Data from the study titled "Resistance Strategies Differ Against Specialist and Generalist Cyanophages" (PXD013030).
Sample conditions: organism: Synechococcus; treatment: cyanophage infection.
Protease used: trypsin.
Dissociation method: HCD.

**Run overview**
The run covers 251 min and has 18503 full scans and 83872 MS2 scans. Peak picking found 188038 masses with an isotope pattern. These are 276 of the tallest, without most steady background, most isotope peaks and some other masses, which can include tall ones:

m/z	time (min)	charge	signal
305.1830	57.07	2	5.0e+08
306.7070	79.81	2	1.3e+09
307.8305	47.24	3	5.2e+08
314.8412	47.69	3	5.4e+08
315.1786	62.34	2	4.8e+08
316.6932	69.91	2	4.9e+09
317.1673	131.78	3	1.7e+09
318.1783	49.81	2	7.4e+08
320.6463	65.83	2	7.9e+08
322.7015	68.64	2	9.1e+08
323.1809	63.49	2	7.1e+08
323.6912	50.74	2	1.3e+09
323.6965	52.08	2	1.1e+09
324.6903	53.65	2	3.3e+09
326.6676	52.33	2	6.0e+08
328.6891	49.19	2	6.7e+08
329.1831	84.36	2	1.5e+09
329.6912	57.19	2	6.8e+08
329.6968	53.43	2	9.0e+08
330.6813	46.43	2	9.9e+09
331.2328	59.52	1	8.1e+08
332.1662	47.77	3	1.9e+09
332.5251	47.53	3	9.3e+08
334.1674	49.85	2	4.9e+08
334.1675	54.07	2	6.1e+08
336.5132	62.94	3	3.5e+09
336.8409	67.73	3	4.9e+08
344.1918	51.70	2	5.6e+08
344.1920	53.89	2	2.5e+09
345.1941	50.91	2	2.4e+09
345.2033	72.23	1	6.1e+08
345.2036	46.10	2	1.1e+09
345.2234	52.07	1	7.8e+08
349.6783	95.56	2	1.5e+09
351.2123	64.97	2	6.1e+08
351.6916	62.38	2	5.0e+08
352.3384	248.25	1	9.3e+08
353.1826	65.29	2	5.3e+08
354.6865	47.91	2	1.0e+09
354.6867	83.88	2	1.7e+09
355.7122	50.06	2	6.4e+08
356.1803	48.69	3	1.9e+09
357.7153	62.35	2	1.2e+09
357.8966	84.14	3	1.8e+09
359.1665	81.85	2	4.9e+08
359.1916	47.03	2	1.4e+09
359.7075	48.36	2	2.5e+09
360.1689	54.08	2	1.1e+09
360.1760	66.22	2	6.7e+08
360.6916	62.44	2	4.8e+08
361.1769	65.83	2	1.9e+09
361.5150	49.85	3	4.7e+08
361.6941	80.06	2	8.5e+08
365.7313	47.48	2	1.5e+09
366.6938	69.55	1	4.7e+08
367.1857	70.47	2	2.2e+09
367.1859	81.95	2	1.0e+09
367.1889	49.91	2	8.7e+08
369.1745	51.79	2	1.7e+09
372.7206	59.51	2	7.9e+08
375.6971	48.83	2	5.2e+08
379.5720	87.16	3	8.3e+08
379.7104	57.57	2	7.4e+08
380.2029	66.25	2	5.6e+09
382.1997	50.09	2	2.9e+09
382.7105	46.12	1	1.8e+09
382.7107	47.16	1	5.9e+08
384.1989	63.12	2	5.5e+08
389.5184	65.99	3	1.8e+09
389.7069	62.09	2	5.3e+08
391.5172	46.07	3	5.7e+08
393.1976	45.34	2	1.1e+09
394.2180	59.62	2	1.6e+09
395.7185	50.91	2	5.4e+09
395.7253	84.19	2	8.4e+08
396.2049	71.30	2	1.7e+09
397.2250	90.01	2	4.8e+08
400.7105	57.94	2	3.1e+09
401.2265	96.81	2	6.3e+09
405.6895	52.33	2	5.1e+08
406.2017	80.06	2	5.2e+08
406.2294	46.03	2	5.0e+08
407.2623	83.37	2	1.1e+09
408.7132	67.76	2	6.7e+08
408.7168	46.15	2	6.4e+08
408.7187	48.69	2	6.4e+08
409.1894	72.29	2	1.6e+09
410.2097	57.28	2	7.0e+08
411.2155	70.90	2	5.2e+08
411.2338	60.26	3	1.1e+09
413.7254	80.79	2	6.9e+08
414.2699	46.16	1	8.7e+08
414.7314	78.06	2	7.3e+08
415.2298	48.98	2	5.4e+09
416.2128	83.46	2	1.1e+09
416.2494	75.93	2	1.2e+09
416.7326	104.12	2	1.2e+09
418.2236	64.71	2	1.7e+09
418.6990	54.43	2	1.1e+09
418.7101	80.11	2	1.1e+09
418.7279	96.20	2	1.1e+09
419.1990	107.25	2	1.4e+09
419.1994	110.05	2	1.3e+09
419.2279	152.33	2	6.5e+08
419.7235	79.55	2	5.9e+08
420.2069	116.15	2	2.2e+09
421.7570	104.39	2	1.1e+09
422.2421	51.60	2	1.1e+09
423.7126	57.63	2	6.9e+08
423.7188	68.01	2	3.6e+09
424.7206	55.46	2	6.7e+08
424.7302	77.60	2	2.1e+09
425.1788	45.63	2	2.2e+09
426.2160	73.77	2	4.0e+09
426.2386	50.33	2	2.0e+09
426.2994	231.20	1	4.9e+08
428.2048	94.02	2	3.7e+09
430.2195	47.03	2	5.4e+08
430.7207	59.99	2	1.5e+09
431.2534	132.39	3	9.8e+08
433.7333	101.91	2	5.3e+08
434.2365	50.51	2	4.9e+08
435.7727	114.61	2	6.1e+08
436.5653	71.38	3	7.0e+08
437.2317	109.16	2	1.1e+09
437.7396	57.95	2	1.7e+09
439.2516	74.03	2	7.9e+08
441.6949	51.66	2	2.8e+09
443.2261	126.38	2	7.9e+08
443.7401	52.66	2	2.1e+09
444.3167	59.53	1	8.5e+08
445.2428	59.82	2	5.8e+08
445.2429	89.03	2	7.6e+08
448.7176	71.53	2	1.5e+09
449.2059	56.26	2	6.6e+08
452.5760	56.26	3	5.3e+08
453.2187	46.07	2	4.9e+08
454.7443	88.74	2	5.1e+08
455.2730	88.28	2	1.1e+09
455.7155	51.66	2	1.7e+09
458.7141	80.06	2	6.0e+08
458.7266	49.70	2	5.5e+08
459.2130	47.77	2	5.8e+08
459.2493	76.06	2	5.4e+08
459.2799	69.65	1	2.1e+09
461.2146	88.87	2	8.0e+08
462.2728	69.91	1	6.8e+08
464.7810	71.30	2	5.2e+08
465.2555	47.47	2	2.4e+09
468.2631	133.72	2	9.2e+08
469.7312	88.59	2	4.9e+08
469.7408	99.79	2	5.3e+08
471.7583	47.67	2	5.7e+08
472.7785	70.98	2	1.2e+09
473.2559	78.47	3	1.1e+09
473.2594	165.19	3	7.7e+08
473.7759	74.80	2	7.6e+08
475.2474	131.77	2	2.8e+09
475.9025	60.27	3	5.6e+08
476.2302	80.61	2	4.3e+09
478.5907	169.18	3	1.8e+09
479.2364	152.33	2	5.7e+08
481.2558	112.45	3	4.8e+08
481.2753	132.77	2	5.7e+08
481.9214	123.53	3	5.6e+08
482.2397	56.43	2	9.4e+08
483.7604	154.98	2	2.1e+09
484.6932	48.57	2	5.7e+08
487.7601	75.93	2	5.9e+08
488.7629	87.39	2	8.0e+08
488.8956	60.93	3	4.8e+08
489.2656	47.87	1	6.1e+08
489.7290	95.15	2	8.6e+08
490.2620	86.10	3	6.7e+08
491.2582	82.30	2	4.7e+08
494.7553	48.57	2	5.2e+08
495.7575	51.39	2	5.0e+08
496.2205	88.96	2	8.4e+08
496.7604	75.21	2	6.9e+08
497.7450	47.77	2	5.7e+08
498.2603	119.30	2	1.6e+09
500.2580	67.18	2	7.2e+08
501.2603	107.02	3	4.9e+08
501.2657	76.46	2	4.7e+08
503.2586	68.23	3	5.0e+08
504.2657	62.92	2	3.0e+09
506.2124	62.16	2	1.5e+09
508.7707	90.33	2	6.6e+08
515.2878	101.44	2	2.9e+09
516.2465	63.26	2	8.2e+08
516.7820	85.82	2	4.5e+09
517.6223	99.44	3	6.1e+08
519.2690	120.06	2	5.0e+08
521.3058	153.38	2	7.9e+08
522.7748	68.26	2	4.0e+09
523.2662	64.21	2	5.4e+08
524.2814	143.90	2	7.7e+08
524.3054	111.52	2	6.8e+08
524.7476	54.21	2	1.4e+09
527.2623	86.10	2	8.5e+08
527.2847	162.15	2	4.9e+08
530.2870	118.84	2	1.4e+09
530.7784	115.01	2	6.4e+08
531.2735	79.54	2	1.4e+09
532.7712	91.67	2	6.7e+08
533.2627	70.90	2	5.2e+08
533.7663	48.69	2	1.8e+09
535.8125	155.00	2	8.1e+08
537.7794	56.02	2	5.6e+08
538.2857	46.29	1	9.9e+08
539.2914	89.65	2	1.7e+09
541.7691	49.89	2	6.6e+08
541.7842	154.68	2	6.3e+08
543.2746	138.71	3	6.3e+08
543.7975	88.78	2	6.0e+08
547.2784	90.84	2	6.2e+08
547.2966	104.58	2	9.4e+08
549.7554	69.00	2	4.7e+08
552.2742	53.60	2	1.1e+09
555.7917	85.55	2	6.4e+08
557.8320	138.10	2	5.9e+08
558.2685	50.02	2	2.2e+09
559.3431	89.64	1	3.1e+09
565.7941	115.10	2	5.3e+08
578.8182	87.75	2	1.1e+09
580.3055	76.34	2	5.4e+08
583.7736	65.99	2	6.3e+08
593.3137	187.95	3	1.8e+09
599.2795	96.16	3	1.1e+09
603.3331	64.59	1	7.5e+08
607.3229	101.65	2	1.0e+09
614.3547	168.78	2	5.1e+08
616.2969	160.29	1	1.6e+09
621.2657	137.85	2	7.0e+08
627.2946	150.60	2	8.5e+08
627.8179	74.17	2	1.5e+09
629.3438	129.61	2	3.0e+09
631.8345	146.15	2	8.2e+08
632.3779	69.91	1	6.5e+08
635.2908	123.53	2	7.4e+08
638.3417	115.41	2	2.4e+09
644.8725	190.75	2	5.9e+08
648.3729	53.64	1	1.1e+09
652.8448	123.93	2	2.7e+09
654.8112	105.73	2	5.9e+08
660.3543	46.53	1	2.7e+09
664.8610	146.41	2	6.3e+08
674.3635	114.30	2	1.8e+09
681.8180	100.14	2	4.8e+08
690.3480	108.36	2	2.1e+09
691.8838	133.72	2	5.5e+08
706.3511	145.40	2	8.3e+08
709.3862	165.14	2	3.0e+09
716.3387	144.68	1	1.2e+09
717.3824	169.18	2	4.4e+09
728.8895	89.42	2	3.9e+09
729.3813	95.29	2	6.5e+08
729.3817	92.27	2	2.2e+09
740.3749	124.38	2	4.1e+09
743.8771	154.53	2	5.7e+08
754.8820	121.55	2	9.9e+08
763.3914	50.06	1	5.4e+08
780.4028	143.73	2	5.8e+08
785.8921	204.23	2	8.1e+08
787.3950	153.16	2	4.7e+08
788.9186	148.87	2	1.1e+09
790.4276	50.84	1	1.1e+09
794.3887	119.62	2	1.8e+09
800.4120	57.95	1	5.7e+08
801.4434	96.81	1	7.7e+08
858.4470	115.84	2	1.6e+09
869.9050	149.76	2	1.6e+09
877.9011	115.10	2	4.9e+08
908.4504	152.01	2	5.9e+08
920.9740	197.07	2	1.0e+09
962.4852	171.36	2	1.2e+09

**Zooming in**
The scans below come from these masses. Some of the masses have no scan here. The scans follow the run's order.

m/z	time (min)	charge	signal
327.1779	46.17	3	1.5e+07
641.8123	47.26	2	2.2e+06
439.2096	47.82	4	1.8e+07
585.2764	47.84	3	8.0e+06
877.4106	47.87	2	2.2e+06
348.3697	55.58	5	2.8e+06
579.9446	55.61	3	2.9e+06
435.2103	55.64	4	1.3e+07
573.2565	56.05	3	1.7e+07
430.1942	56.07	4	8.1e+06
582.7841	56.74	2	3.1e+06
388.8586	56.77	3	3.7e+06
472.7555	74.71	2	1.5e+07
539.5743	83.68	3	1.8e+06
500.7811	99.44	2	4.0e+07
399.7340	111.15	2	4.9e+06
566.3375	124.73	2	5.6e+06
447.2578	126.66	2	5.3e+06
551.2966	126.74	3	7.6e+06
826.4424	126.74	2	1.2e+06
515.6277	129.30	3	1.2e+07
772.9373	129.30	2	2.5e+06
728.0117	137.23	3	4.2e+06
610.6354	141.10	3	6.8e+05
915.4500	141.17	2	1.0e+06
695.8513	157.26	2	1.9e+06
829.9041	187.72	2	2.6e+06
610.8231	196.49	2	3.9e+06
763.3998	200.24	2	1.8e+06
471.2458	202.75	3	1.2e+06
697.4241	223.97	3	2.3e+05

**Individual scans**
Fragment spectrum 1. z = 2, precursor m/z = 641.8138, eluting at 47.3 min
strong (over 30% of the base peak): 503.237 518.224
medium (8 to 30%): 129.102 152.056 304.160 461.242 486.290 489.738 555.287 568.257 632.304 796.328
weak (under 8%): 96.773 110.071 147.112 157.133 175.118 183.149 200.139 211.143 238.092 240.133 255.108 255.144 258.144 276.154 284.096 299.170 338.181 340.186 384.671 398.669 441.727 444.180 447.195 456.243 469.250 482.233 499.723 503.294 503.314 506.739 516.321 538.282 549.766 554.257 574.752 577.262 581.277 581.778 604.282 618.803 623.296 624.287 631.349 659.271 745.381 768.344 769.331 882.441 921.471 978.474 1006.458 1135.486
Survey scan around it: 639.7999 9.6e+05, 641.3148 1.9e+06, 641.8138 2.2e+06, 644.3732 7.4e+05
Fragment assignments: nothing assigned
Interpretation: unassigned

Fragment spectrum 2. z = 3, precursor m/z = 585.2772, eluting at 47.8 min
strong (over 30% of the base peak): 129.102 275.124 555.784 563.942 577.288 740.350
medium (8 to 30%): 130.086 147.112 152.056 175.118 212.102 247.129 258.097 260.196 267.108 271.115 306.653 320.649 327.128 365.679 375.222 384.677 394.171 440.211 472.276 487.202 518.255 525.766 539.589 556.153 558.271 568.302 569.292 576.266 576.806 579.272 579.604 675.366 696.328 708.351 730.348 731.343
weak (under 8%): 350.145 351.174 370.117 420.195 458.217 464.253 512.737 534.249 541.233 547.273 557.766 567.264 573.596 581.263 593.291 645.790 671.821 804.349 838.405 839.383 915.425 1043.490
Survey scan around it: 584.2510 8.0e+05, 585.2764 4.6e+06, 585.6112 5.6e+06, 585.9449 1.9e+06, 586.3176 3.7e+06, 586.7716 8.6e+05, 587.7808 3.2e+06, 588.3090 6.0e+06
Fragment assignments:
- 147.112: y1
- 464.253: y4
- 593.291: y5
- 730.348: y6
- 365.679: y6++
- 915.425: y8
- 458.217: y8++
- 1043.490: y10
- 557.766: y11++
- 671.821: y13++
- 740.350: y14++
- 539.589: y15+++
- 275.124: b2
- 271.115: b4++
- 320.649: b5++
- 384.677: b7++
- 839.383: b8
- 420.195: b8++
- 512.737: b10++
- 581.263: b11++
- 645.790: b12++
- 804.349: b15++
- 129.102: y1-H2O
- 130.086: y1-NH3
- 576.266: y5-NH3
- 525.766: y11-CH4SO++
- 708.351: y14-CH4SO++
- 731.343: y14-H2O++
- 394.171: b3-H2O
- 247.129: a2
- 563.942: precursor-CH4SO+++
- 579.272: precursor-H2O+++
- 579.604: precursor-NH3+++
Interpretation: HHHEVAGAGQHELGM(ox)K
Reliability: confident, 99%

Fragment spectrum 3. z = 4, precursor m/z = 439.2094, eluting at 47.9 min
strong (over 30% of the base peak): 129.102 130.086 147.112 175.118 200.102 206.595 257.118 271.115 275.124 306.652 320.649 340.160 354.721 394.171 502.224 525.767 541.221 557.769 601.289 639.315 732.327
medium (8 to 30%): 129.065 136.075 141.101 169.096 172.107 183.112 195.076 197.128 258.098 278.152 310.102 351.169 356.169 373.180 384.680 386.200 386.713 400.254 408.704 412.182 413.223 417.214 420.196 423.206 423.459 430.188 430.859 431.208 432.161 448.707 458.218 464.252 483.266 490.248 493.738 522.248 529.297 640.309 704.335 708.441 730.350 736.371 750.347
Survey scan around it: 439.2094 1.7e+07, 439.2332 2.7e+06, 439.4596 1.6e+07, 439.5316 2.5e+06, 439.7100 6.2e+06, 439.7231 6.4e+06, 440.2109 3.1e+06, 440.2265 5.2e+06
Same neutral mass as scan 2, at another charge and at about the same time. Shared peaks include scan 2's b5++, b7++, b8++, y1, y4, y6, y8++ and y11++.
Fragment assignments:
- 147.112: y1
- 351.169: y3
- 464.252: y4
- 730.350: y6
- 458.218: y8++
- 493.738: y9++
- 522.248: y10++
- 557.769: y11++
- 275.124: b2
- 412.182: b3
- 206.595: b3++
- 541.221: b4
- 271.115: b4++
- 320.649: b5++
- 356.169: b6++
- 384.680: b7++
- 420.196: b8++
- 448.707: b9++
- 430.859: b12+++
- 129.102: y1-H2O
- 130.086: y1-NH3
- 400.254: y4-CH4SO
- 529.297: y5-CH4SO
- 490.248: y10-CH4SO++
- 525.767: y11-CH4SO++
- 394.171: b3-H2O
- 750.347: b7-H2O
- 423.206: precursor-CH4SO++++
- 129.065: int. AG
- 200.102: int. AGA
- 423.459: precursor-CH4SO++++ M+1
Interpretation: HHHEVAGAGQHELGM(ox)K
Reliability: confident, 99%

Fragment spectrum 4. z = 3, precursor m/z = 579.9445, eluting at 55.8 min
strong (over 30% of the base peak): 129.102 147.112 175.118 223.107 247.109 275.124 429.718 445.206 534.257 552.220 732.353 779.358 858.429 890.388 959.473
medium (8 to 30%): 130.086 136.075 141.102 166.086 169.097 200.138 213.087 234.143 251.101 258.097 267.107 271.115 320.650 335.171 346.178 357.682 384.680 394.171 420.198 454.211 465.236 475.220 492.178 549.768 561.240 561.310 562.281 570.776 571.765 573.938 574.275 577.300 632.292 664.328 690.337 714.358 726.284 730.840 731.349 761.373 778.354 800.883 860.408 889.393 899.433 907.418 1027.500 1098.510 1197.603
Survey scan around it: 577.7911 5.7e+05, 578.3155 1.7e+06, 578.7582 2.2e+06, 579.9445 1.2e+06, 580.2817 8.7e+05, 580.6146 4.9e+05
Relative to scan 3, this peptide measures about 16.00 Da lighter. The peaks in common include scan 3's b2, b4++, b5++, b7++, b8++ and y1. Shifted by that mass, divided by the ion's charge: scan 3's y3 to 335.171, y6 to 714.358, y11++ to 549.768.
Fragment assignments:
- 147.112: y1
- 335.171: y3
- 577.300: y5
- 714.358: y6
- 357.682: y6++
- 899.433: y8
- 1027.500: y10
- 549.768: y11++
- 1197.603: y12
- 732.353: y14++
- 800.883: y15++
- 534.257: y15+++
- 275.124: b2
- 271.115: b4++
- 320.650: b5++
- 384.680: b7++
- 420.198: b8++
- 730.840: b14++
- 129.102: y1-H2O
- 130.086: y1-NH3
- 394.171: b3-H2O
- 573.938: precursor-H2O+++
- 574.275: precursor-NH3+++
- 731.349: b14++ M+1
Interpretation: HHHEVAGAGQHELGMK
Reliability: confident, 99%

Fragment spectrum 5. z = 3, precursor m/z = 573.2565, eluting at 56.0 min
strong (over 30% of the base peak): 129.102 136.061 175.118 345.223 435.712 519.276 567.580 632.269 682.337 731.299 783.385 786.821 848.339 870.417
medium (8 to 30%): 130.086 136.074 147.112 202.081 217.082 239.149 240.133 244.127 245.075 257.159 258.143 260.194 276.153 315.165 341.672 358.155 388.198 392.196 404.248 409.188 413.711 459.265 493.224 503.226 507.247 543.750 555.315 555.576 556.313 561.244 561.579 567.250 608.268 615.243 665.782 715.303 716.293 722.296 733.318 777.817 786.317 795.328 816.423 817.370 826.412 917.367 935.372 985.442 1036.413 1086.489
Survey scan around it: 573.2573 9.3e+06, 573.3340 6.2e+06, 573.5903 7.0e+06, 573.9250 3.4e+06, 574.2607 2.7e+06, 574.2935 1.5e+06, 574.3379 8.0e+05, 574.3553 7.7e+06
Fragment assignments:
- 147.112: y1
- 276.153: y2
- 404.248: y3
- 519.276: y4
- 682.337: y5
- 341.672: y5++
- 783.385: y6
- 392.196: y6++
- 870.417: y7
- 435.712: y7++
- 985.442: y8
- 493.224: y8++
- 1086.489: y9
- 543.750: y9++
- 608.268: y10++
- 665.782: y11++
- 731.299: y12++
- 795.328: y13++
- 257.159: b2
- 388.198: b3
- 503.226: b4
- 632.269: b5
- 733.318: b6
- 848.339: b7
- 935.372: b8
- 1036.413: b9
- 786.317: b13++
- 129.102: y1-H2O
- 130.086: y1-NH3
- 258.143: y2-H2O
- 722.296: y12-H2O++
- 786.821: y13-NH3++
- 239.149: b2-H2O
- 240.133: b2-NH3
- 615.243: b5-NH3
- 715.303: b6-H2O
- 716.293: b6-NH3
- 358.155: b6-H2O++
- 917.367: b8-H2O
- 777.817: b13-NH3++
- 567.250: precursor-H2O+++
- 567.580: precursor-NH3+++
- 217.082: int. TD
- 244.127: int. DK
- 245.075: int. DE
- 136.074: imm Y
Interpretation: KQMDETDSTYDKEK
Reliability: confident, 99%

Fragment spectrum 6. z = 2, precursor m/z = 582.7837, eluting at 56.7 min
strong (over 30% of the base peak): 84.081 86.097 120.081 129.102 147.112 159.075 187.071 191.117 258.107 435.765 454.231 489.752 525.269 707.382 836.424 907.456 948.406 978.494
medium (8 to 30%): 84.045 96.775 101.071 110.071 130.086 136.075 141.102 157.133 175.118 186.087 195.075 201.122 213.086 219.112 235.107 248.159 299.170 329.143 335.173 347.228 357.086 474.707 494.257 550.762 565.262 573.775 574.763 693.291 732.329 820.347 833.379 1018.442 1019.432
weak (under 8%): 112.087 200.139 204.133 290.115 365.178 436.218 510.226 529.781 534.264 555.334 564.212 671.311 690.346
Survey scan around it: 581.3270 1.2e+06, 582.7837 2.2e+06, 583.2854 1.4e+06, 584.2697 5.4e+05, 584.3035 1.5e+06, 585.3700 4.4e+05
Fragment assignments:
- 147.112: y1
- 494.257: y4
- 707.382: y6
- 836.424: y7
- 907.456: y8
- 454.231: y8++
- 978.494: y9
- 489.752: y9++
- 525.269: y10++
- 187.071: b2
- 258.107: b3
- 329.143: b4
- 671.311: b7
- 1018.442: b10
- 129.102: y1-H2O
- 130.086: y1-NH3
- 690.346: y6-NH3
- 159.075: a2
- 573.775: precursor-H2O++
- 84.045: imm E-H2O
- 84.081: imm K-NH3
- 112.087: imm R-NH3
- 136.075: imm Y
Interpretation: DAAAEGRPSYK
Reliability: confident, 99%

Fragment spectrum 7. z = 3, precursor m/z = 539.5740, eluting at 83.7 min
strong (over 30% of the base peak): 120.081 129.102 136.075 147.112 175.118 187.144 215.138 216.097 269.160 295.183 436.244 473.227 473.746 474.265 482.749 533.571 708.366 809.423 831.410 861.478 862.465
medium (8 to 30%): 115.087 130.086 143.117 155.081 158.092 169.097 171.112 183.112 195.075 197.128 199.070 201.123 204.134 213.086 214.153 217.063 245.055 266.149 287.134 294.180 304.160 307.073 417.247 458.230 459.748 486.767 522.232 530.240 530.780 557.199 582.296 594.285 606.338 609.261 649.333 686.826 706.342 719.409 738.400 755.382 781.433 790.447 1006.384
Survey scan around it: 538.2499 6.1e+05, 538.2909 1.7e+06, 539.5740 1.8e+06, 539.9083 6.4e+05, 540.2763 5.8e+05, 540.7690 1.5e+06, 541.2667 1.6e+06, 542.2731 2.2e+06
Fragment assignments:
- 175.118: y1
- 474.265: y4
- 755.382: y7
- 686.826: y14++
- 245.055: b2
- 557.199: b6
- 1006.384: b11
- 158.092: y1-NH3
- 594.285: y5-NH3
- 217.063: a2
- 533.571: precursor-H2O+++
- 216.097: int. GSA
- 120.081: imm F
Interpretation: M(ox)D(-h2o)PGSAFGTGSHPTTR
Reliability: unlikely, 35%

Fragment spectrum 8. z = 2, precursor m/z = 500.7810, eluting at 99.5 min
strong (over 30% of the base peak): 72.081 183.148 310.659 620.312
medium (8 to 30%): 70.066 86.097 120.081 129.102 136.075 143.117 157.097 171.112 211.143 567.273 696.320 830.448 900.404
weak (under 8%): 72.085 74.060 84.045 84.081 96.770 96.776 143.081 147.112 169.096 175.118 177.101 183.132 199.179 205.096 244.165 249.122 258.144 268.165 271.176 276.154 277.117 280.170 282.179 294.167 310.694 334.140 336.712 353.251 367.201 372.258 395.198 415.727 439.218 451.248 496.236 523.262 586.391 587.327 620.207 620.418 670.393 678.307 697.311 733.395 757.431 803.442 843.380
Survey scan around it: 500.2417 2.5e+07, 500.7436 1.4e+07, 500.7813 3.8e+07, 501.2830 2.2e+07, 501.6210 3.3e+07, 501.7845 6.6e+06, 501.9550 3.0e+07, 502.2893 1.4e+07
Fragment assignments:
- 175.118: y1
- 395.198: y3
- 523.262: y4
- 620.312: y5
- 310.659: y5++
- 733.395: y6
- 367.201: y6++
- 830.448: y7
- 415.727: y7++
- 451.248: y8++
- 171.112: b2
- 268.165: b3
- 143.117: a2
- 169.096: int. AP
- 183.148: int. PI-CO
- 211.143: int. PI
- 282.179: int. API
- 70.066: imm P
- 72.081: imm V
- 84.045: imm Q-NH3
- 86.097: imm L/I
- 136.075: imm Y
Interpretation: VAPIPQGYR
Reliability: confident, 99%
Further peaks fit a co-eluting peptide: YGRPLLGC(cam)TIKPK (3+), giving y1 147.112, y2 244.165, y3 372.258, y5 586.391, b5 587.327, b7 757.431, y7 803.442

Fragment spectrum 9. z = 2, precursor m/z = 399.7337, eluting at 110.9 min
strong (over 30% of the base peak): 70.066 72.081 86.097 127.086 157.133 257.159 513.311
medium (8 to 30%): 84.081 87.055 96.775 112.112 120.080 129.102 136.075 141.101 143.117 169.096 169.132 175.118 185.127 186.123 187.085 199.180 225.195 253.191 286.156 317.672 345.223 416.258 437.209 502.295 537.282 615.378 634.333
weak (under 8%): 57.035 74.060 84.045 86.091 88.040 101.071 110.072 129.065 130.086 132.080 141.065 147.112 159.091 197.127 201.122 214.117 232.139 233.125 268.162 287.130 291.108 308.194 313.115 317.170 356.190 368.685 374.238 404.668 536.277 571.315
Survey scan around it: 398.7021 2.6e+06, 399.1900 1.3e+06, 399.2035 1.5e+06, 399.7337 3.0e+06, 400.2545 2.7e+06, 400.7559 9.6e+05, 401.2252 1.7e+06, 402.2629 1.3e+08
Fragment assignments:
- 175.118: y1
- 345.223: y3
- 416.258: y4
- 513.311: y5
- 257.159: y5++
- 286.156: b2
- 268.162: int. PAV
- 70.066: imm P
- 72.081: imm V
- 159.091: imm W
Interpretation: VWPAVAR
Reliability: probable, 85%

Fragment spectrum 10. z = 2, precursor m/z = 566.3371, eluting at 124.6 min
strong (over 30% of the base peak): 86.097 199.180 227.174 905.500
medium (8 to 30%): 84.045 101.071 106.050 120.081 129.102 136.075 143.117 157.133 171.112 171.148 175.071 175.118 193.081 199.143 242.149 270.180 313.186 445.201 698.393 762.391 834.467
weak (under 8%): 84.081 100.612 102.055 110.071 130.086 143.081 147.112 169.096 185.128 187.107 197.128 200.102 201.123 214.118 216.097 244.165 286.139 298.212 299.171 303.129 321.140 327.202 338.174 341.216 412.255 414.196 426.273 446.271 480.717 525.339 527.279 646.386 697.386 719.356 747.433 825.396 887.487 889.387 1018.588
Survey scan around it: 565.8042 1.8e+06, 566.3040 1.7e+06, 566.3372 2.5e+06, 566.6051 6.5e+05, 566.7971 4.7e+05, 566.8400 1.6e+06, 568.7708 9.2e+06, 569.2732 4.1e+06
Fragment assignments:
- 175.118: y1
- 446.271: y4
- 646.386: y6
- 747.433: y7
- 834.467: y8
- 905.500: y9
- 1018.588: y10
- 227.174: b2
- 298.212: b3
- 887.487: y9-H2O
- 199.180: a2
- 157.133: int. IA-CO
- 185.128: int. IA
- 201.123: int. SI
- 86.097: imm L/I
Interpretation: IIASTSISAIR
Reliability: confident, 99%

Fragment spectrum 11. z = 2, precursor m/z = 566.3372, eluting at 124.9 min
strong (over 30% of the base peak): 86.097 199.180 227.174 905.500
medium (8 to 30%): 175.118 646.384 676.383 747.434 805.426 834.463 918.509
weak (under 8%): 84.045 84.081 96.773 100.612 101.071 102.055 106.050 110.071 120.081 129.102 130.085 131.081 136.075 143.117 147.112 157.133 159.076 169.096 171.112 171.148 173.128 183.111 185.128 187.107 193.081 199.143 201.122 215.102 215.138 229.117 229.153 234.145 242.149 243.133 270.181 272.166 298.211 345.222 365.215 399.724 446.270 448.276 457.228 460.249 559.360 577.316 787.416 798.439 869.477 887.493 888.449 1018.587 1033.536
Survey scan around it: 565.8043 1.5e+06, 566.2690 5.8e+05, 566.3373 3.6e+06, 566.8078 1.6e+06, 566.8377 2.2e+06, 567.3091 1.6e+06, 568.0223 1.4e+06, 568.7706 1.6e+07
The same precursor as scan 10 and at about the same time. Shared peaks include scan 10's b3, y1, y4, y6, y7, y8, y9 and y10.
Fragment assignments:
- 175.118: y1
- 446.270: y4
- 559.360: y5
- 646.384: y6
- 747.434: y7
- 834.463: y8
- 905.500: y9
- 1018.587: y10
- 227.174: b2
- 298.211: b3
- 365.215: y7-H2O++
- 887.493: y9-H2O
- 199.180: a2
- 131.081: int. AS-CO
- 157.133: int. IA-CO
- 159.076: int. AS
- 173.128: int. SI-CO
- 183.111: int. SI-H2O
- 185.128: int. IA
- 201.122: int. SI
- 86.097: imm L/I
Interpretation: IIASTSISAIR
Reliability: confident, 99%

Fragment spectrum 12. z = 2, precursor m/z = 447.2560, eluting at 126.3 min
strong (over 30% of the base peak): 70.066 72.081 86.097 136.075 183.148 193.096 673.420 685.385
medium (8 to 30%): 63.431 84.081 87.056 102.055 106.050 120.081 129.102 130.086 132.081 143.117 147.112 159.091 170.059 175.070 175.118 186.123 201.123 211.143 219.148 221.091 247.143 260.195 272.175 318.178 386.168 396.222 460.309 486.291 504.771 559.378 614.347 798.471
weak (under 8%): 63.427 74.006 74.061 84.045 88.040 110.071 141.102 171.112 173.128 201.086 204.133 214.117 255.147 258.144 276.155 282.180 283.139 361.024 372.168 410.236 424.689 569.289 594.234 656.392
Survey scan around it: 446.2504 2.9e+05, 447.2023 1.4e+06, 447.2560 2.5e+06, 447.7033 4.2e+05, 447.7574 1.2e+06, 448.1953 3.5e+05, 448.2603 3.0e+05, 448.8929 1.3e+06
Fragment assignments:
- 147.112: y1
- 260.195: y2
- 460.309: y4
- 559.378: y5
- 673.420: y6
- 221.091: b2
- 129.102: y1-H2O
- 130.086: y1-NH3
- 656.392: y6-NH3
- 410.236: y7-NH3++
- 193.096: a2
- 72.081: imm V
- 84.081: imm K-NH3
- 86.097: imm L/I
- 87.056: imm N
- 136.075: imm Y
Interpretation: GYNVSILK
Reliability: confident, 99%

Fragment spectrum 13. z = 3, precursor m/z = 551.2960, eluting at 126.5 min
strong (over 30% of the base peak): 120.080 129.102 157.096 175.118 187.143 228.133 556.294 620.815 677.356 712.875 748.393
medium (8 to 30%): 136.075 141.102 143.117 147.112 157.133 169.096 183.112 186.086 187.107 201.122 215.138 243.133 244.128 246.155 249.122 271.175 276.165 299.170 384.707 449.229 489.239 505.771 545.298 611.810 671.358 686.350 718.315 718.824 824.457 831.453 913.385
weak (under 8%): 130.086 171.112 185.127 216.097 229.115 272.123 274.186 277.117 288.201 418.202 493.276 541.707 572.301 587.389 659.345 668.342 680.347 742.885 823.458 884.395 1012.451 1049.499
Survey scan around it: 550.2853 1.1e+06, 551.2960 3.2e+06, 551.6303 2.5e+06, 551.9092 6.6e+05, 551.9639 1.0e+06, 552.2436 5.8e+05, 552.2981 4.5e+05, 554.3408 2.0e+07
Fragment assignments:
- 175.118: y1
- 384.707: y7++
- 449.229: y8++
- 505.771: y9++
- 556.294: y10++
- 620.815: y11++
- 677.356: y12++
- 712.875: y13++
- 748.393: y14++
- 157.096: b2
- 228.133: b3
- 299.170: b4
- 680.347: y6-NH3
- 611.810: y11-H2O++
- 129.102: a2
- 271.175: a4
- 141.102: int. AP-CO
- 143.117: int. VA-CO
- 157.133: int. AI-CO
- 169.096: int. AP
- 171.112: int. VA
- 185.127: int. AI
- 187.143: int. TI-CO
- 215.138: int. TI
- 243.133: int. IE
Interpretation: GVAAIETIEAPGRPDR
Reliability: confident, 99%

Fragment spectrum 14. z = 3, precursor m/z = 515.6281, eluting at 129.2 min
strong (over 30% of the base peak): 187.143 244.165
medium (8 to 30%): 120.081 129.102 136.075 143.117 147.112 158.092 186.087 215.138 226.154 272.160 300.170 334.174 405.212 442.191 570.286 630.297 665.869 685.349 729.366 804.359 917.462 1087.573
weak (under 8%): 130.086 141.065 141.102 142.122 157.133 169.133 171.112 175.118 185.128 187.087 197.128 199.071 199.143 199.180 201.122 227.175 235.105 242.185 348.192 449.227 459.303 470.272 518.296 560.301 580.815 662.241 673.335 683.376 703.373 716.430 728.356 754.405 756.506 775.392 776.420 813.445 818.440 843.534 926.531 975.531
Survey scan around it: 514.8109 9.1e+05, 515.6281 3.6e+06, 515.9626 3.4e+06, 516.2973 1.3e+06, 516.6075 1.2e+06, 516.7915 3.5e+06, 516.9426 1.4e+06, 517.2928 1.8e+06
Fragment assignments:
- 147.112: y1
- 244.165: y2
- 685.349: y7
- 813.445: y8
- 926.531: y9
- 580.815: y11++
- 665.869: y13++
- 215.138: b2
- 272.160: b3
- 129.102: y1-H2O
- 130.086: y1-NH3
- 226.154: y2-H2O
- 570.286: y6-H2O
- 334.174: y7-H2O++
- 197.128: b2-H2O
- 187.143: a2
- 143.117: int. IG-CO
- 157.133: int. AI-CO
- 171.112: int. IG
- 185.128: int. AI
- 235.105: int. YA
- 242.185: int. IK
- 348.192: int. IYA
- 405.212: int. GIYA
- 442.191: int. PSAAD
- 136.075: imm Y
Interpretation: TIGIYAIKPSAADPK
Reliability: confident, 99%

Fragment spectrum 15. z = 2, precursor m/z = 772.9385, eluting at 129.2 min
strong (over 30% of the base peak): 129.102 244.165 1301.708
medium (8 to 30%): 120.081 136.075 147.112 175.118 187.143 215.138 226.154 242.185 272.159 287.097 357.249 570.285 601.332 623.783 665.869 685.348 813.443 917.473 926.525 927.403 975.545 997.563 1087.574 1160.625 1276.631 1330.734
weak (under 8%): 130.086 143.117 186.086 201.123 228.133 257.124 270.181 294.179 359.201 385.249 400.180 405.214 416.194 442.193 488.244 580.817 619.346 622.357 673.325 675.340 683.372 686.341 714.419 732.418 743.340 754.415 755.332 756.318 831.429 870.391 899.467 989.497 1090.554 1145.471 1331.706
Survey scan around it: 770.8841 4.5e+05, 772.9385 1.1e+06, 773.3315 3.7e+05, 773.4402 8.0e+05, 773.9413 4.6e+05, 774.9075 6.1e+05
Same neutral mass as scan 14, at another charge and at about the same time. Recurring here: that scan's b3, y1, y2, y7, y8, y9, y11++ and y13++.
Fragment assignments:
- 147.112: y1
- 244.165: y2
- 685.348: y7
- 813.443: y8
- 926.525: y9
- 997.563: y10
- 1160.625: y11
- 580.817: y11++
- 1330.734: y13
- 665.869: y13++
- 215.138: b2
- 272.159: b3
- 619.346: b6
- 1301.708: b13
- 129.102: y1-H2O
- 130.086: y1-NH3
- 226.154: y2-H2O
- 570.285: y6-H2O
- 601.332: b6-H2O
- 714.419: b7-H2O
- 187.143: a2
- 242.185: int. IK
- 405.214: int. GIYA
- 442.193: int. PSAAD
- 136.075: imm Y
Interpretation: TIGIYAIKPSAADPK
Reliability: confident, 99%

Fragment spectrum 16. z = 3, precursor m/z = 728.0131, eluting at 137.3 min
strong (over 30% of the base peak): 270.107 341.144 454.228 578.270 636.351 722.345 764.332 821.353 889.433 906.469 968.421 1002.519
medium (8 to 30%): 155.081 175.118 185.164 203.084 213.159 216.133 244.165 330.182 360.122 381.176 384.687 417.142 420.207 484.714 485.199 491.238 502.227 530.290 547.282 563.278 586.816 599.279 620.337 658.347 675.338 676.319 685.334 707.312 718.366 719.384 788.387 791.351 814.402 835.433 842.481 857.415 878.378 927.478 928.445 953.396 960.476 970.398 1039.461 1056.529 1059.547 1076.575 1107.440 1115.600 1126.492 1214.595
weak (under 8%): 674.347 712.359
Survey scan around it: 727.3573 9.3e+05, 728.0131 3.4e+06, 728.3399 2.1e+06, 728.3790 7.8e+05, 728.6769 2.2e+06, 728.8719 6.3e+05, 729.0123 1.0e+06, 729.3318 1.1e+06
Fragment assignments:
- 175.118: y1
- 491.238: y4
- 578.270: y5
- 707.312: y6
- 764.332: y7
- 821.353: y8
- 968.421: y9
- 484.714: y9++
- 1039.461: y10
- 1126.492: y11
- 216.133: b2
- 814.402: b8
- 927.478: b9
- 1056.529: b10
- 1214.595: b12
- 563.278: b11-H2O++
- 599.279: int. PSTQAN
Interpretation: SKPSTQANLESAFGGESMANR
Reliability: confident, 99%

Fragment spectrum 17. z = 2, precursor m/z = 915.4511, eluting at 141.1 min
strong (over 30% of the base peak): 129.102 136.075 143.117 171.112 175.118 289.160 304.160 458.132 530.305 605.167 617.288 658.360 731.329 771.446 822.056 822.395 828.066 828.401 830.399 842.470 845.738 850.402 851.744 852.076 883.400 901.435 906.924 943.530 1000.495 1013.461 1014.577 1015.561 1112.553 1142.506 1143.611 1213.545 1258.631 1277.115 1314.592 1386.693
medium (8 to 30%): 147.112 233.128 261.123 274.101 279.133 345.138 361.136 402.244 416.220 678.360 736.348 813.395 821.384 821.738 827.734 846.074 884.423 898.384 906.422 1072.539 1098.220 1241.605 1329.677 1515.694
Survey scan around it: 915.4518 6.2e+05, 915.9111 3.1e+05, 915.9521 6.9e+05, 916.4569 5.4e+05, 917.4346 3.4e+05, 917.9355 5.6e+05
Fragment assignments:
- 175.118: y1
- 289.160: y2
- 402.244: y3
- 530.305: y4
- 658.360: y5
- 771.446: y6
- 842.470: y7
- 943.530: y8
- 1014.577: y9
- 1143.611: y10
- 1258.631: y11
- 1329.677: y12
- 1386.693: y13
- 830.399: y16++
- 171.112: b2
- 1241.605: y11-NH3
- 821.384: y16-H2O++
- 143.117: a2
- 274.101: int. SGE
Interpretation: AVSGEGADEATALQQLNR
Reliability: confident, 99%

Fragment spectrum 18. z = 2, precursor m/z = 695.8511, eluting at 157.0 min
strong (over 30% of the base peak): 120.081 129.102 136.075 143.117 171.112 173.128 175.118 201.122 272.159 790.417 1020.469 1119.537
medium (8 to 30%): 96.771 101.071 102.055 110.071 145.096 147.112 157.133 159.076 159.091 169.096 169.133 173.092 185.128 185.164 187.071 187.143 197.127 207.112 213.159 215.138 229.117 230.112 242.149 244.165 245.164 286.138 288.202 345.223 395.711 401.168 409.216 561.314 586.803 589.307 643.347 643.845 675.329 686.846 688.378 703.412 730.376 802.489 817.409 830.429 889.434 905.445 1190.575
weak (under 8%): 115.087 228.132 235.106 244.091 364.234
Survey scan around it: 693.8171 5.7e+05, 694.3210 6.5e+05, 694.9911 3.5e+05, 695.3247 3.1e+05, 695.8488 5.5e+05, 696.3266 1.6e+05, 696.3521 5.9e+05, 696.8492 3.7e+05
Fragment assignments:
- 175.118: y1
- 409.216: y3
- 790.417: y7
- 395.711: y7++
- 905.445: y8
- 1020.469: y9
- 1119.537: y10
- 1190.575: y11
- 201.122: b2
- 272.159: b3
- 173.128: a2
- 244.165: a3
- 686.846: precursor-H2O++
- 143.117: int. AV-CO
- 157.133: int. IA-CO
- 169.096: int. PA
- 171.112: int. AV
- 185.128: int. IA
- 207.112: int. FS-CO
- 235.106: int. FS
- 286.138: int. AVD
- 401.168: int. AVDD
- 120.081: imm F
Interpretation: SIAVDDPANVFSR
Reliability: confident, 99%

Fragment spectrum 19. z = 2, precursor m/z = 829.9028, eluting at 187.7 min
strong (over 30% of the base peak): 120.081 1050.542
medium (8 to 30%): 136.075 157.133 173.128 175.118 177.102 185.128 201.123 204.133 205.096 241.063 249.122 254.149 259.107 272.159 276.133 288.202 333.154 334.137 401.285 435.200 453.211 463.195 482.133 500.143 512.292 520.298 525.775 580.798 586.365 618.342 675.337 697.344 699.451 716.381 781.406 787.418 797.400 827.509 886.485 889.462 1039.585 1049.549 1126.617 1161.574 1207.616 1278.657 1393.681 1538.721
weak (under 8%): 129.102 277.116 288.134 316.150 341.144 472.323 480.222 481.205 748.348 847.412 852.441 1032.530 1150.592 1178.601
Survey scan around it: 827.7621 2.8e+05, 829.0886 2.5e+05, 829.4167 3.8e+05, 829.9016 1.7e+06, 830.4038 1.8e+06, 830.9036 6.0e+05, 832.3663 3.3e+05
Fragment assignments:
- 204.133: y2
- 618.342: y6
- 781.406: y7
- 852.441: y8
- 1050.542: y10
- 525.775: y10++
- 1178.601: y11
- 277.116: b2
- 334.137: b3
- 481.205: b4
- 129.102: y1-H2O
- 1032.530: y10-H2O
- 1161.574: y11-NH3
- 580.798: y11-H2O++
- 259.107: b2-H2O
- 463.195: b4-H2O
- 249.122: a2
- 453.211: a4
- 316.150: int. SDL
- 333.154: int. GFQ
- 480.222: int. FGFQ
- 120.081: imm F
- 136.075: imm Y
Interpretation: EFGFQPTAYSDLVGK
Reliability: confident, 99%

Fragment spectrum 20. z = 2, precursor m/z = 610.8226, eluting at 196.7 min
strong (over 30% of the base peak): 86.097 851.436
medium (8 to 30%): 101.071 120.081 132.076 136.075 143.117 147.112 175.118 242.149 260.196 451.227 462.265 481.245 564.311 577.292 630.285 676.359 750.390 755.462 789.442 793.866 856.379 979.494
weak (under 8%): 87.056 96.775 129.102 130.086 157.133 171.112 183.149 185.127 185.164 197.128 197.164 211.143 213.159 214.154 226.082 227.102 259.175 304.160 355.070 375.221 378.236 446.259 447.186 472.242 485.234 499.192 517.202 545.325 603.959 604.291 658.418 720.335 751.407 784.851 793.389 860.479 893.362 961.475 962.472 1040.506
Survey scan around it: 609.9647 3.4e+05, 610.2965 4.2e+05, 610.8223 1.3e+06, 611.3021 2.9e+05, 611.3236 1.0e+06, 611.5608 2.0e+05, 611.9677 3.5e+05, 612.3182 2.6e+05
Fragment assignments:
- 175.118: y1
- 304.160: y2
- 451.227: y3
- 564.311: y4
- 750.390: y5
- 851.436: y6
- 979.494: y7
- 242.149: b3
- 962.472: y7-NH3
- 481.245: y7-H2O++
- 101.071: a2
- 214.154: a3
- 143.117: int. GI-CO
- 171.112: int. GI
- 86.097: imm L/I
- 120.081: imm F
Interpretation: AGIQTWLFER
Reliability: confident, 99%

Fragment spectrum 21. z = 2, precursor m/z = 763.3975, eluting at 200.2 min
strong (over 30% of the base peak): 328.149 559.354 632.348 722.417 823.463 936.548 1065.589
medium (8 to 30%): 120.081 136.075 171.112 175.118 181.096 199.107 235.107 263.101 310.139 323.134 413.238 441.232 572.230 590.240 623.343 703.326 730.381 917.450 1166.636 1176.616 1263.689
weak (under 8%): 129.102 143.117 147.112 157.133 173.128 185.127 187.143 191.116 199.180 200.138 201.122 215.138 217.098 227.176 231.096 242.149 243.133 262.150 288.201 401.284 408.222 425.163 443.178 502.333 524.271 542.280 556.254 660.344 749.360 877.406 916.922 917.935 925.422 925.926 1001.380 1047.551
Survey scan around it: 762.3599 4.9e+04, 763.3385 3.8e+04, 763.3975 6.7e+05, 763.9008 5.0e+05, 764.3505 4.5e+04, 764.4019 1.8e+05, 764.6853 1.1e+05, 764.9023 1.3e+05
Fragment assignments:
- 175.118: y1
- 288.201: y2
- 401.284: y3
- 502.333: y4
- 559.354: y5
- 722.417: y6
- 823.463: y7
- 936.548: y8
- 1065.589: y9
- 1166.636: y10
- 1263.689: y11
- 632.348: y11++
- 263.101: b2
- 590.240: b5
- 703.326: b6
- 623.343: y11-H2O++
- 572.230: b5-H2O
- 235.107: a2
- 171.112: int. PT-CO
- 181.096: int. PT-H2O
- 187.143: int. IT-CO
- 199.107: int. PT
- 199.180: int. LL-CO
- 215.138: int. IT
- 227.176: int. LL
- 231.096: int. TE
- 243.133: int. EI
- 310.139: int. PTE-H2O
- 328.149: int. PTE
- 441.232: int. PTEI
- 443.178: int. DPTE
- 542.280: int. PTEIT
- 120.081: imm F
- 136.075: imm Y
Interpretation: FDPTEITYGTLLR
Reliability: confident, 99%

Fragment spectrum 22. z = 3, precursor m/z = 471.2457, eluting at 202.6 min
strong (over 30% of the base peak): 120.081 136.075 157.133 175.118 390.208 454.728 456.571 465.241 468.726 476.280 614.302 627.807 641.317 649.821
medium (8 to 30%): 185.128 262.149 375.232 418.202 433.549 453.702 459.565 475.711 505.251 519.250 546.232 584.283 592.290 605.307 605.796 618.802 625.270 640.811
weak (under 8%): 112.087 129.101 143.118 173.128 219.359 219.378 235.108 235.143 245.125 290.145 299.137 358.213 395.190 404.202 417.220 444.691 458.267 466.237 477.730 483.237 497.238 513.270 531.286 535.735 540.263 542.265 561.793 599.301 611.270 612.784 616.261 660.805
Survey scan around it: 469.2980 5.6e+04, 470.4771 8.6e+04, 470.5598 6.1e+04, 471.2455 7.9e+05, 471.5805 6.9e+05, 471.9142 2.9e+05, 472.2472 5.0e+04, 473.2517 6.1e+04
Fragment assignments:
- 175.118: y1
- 262.149: y2
- 375.232: y3
- 476.280: y4
- 614.302: y10++
- 649.821: y11++
- 433.549: y11+++
- 185.128: b2
- 245.125: y2-NH3
- 458.267: y4-H2O
- 418.202: y7-H2O++
- 475.711: y8-NH3++
- 640.811: y11-H2O++
- 157.133: a2
- 465.241: precursor-H2O+++
- 112.087: imm R-NH3
- 120.081: imm F
Interpretation: IALFNPIETISR with a calcium ion in place of two protons (+37.947 Da); the site is not settled
Reliability: probable, 90%

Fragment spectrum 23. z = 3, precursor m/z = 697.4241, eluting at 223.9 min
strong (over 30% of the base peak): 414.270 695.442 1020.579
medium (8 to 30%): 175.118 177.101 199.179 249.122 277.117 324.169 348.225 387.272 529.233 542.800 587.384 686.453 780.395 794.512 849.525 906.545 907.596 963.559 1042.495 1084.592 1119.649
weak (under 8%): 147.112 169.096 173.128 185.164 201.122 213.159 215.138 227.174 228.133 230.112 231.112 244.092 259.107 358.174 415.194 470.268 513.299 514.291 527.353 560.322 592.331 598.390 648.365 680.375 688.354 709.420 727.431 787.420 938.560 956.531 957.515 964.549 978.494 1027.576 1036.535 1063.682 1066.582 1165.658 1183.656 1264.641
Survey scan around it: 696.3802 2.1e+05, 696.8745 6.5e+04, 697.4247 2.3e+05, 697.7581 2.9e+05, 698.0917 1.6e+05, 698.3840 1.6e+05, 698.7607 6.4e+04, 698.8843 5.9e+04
Fragment assignments:
- 147.112: y1
- 414.270: y4
- 527.353: y5
- 598.390: y6
- 695.442: y7
- 348.225: y7++
- 794.512: y8
- 907.596: y9
- 1063.682: y11
- 227.174: b2
- 513.299: b5
- 727.431: b7
- 956.531: b9
- 1027.576: b10
- 1084.592: b11
- 1183.656: b12
- 709.420: b7-H2O
- 1066.582: b11-H2O
- 1165.658: b12-H2O
- 199.179: a2
- 169.096: int. PA
- 173.128: int. LS-CO
- 185.164: int. VL-CO
- 201.122: int. LS
- 213.159: int. VL
- 215.138: int. TL
- 228.133: int. AGV
- 230.112: int. QT
Interpretation: LLSAQTLTQAGVLVPALPGIK
Reliability: confident, 99%
Further peaks fit a co-eluting peptide: EFVGGGYVTVLVR (2+), giving y1 175.118, b2 277.117, y3 387.272, y5 587.384, y6 686.453, y9 963.559, y10 1020.579, y11 1119.649

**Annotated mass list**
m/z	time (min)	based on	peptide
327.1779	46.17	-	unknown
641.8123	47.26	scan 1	unknown
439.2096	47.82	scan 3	HHHEVAGAGQHELGM(ox)K
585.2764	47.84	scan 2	HHHEVAGAGQHELGM(ox)K
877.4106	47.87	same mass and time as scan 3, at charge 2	HHHEVAGAGQHELGM(ox)K
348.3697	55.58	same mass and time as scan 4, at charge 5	HHHEVAGAGQHELGMK
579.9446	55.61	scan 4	HHHEVAGAGQHELGMK
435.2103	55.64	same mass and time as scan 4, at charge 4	HHHEVAGAGQHELGMK
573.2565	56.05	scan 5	KQMDETDSTYDKEK
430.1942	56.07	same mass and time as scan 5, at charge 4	KQMDETDSTYDKEK
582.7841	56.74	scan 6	DAAAEGRPSYK
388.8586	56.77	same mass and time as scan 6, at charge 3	DAAAEGRPSYK
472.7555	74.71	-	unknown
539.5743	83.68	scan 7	M(ox)D(-h2o)PGSAFGTGSHPTTR (only a guess)
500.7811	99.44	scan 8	VAPIPQGYR
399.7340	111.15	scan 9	VWPAVAR
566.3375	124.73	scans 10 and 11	IIASTSISAIR
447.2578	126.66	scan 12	GYNVSILK
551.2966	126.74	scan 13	GVAAIETIEAPGRPDR
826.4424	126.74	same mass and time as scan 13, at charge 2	GVAAIETIEAPGRPDR
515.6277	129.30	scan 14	TIGIYAIKPSAADPK
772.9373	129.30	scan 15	TIGIYAIKPSAADPK
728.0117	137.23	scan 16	SKPSTQANLESAFGGESMANR
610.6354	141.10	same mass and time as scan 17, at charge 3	AVSGEGADEATALQQLNR
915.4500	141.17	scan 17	AVSGEGADEATALQQLNR
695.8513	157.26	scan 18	SIAVDDPANVFSR
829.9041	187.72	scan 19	EFGFQPTAYSDLVGK
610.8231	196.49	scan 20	AGIQTWLFER
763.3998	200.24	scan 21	FDPTEITYGTLLR
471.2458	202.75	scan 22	IALFNPIETISR + a calcium ion in place of two protons (+37.947 Da) (site open)
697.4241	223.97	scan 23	LLSAQTLTQAGVLVPALPGIK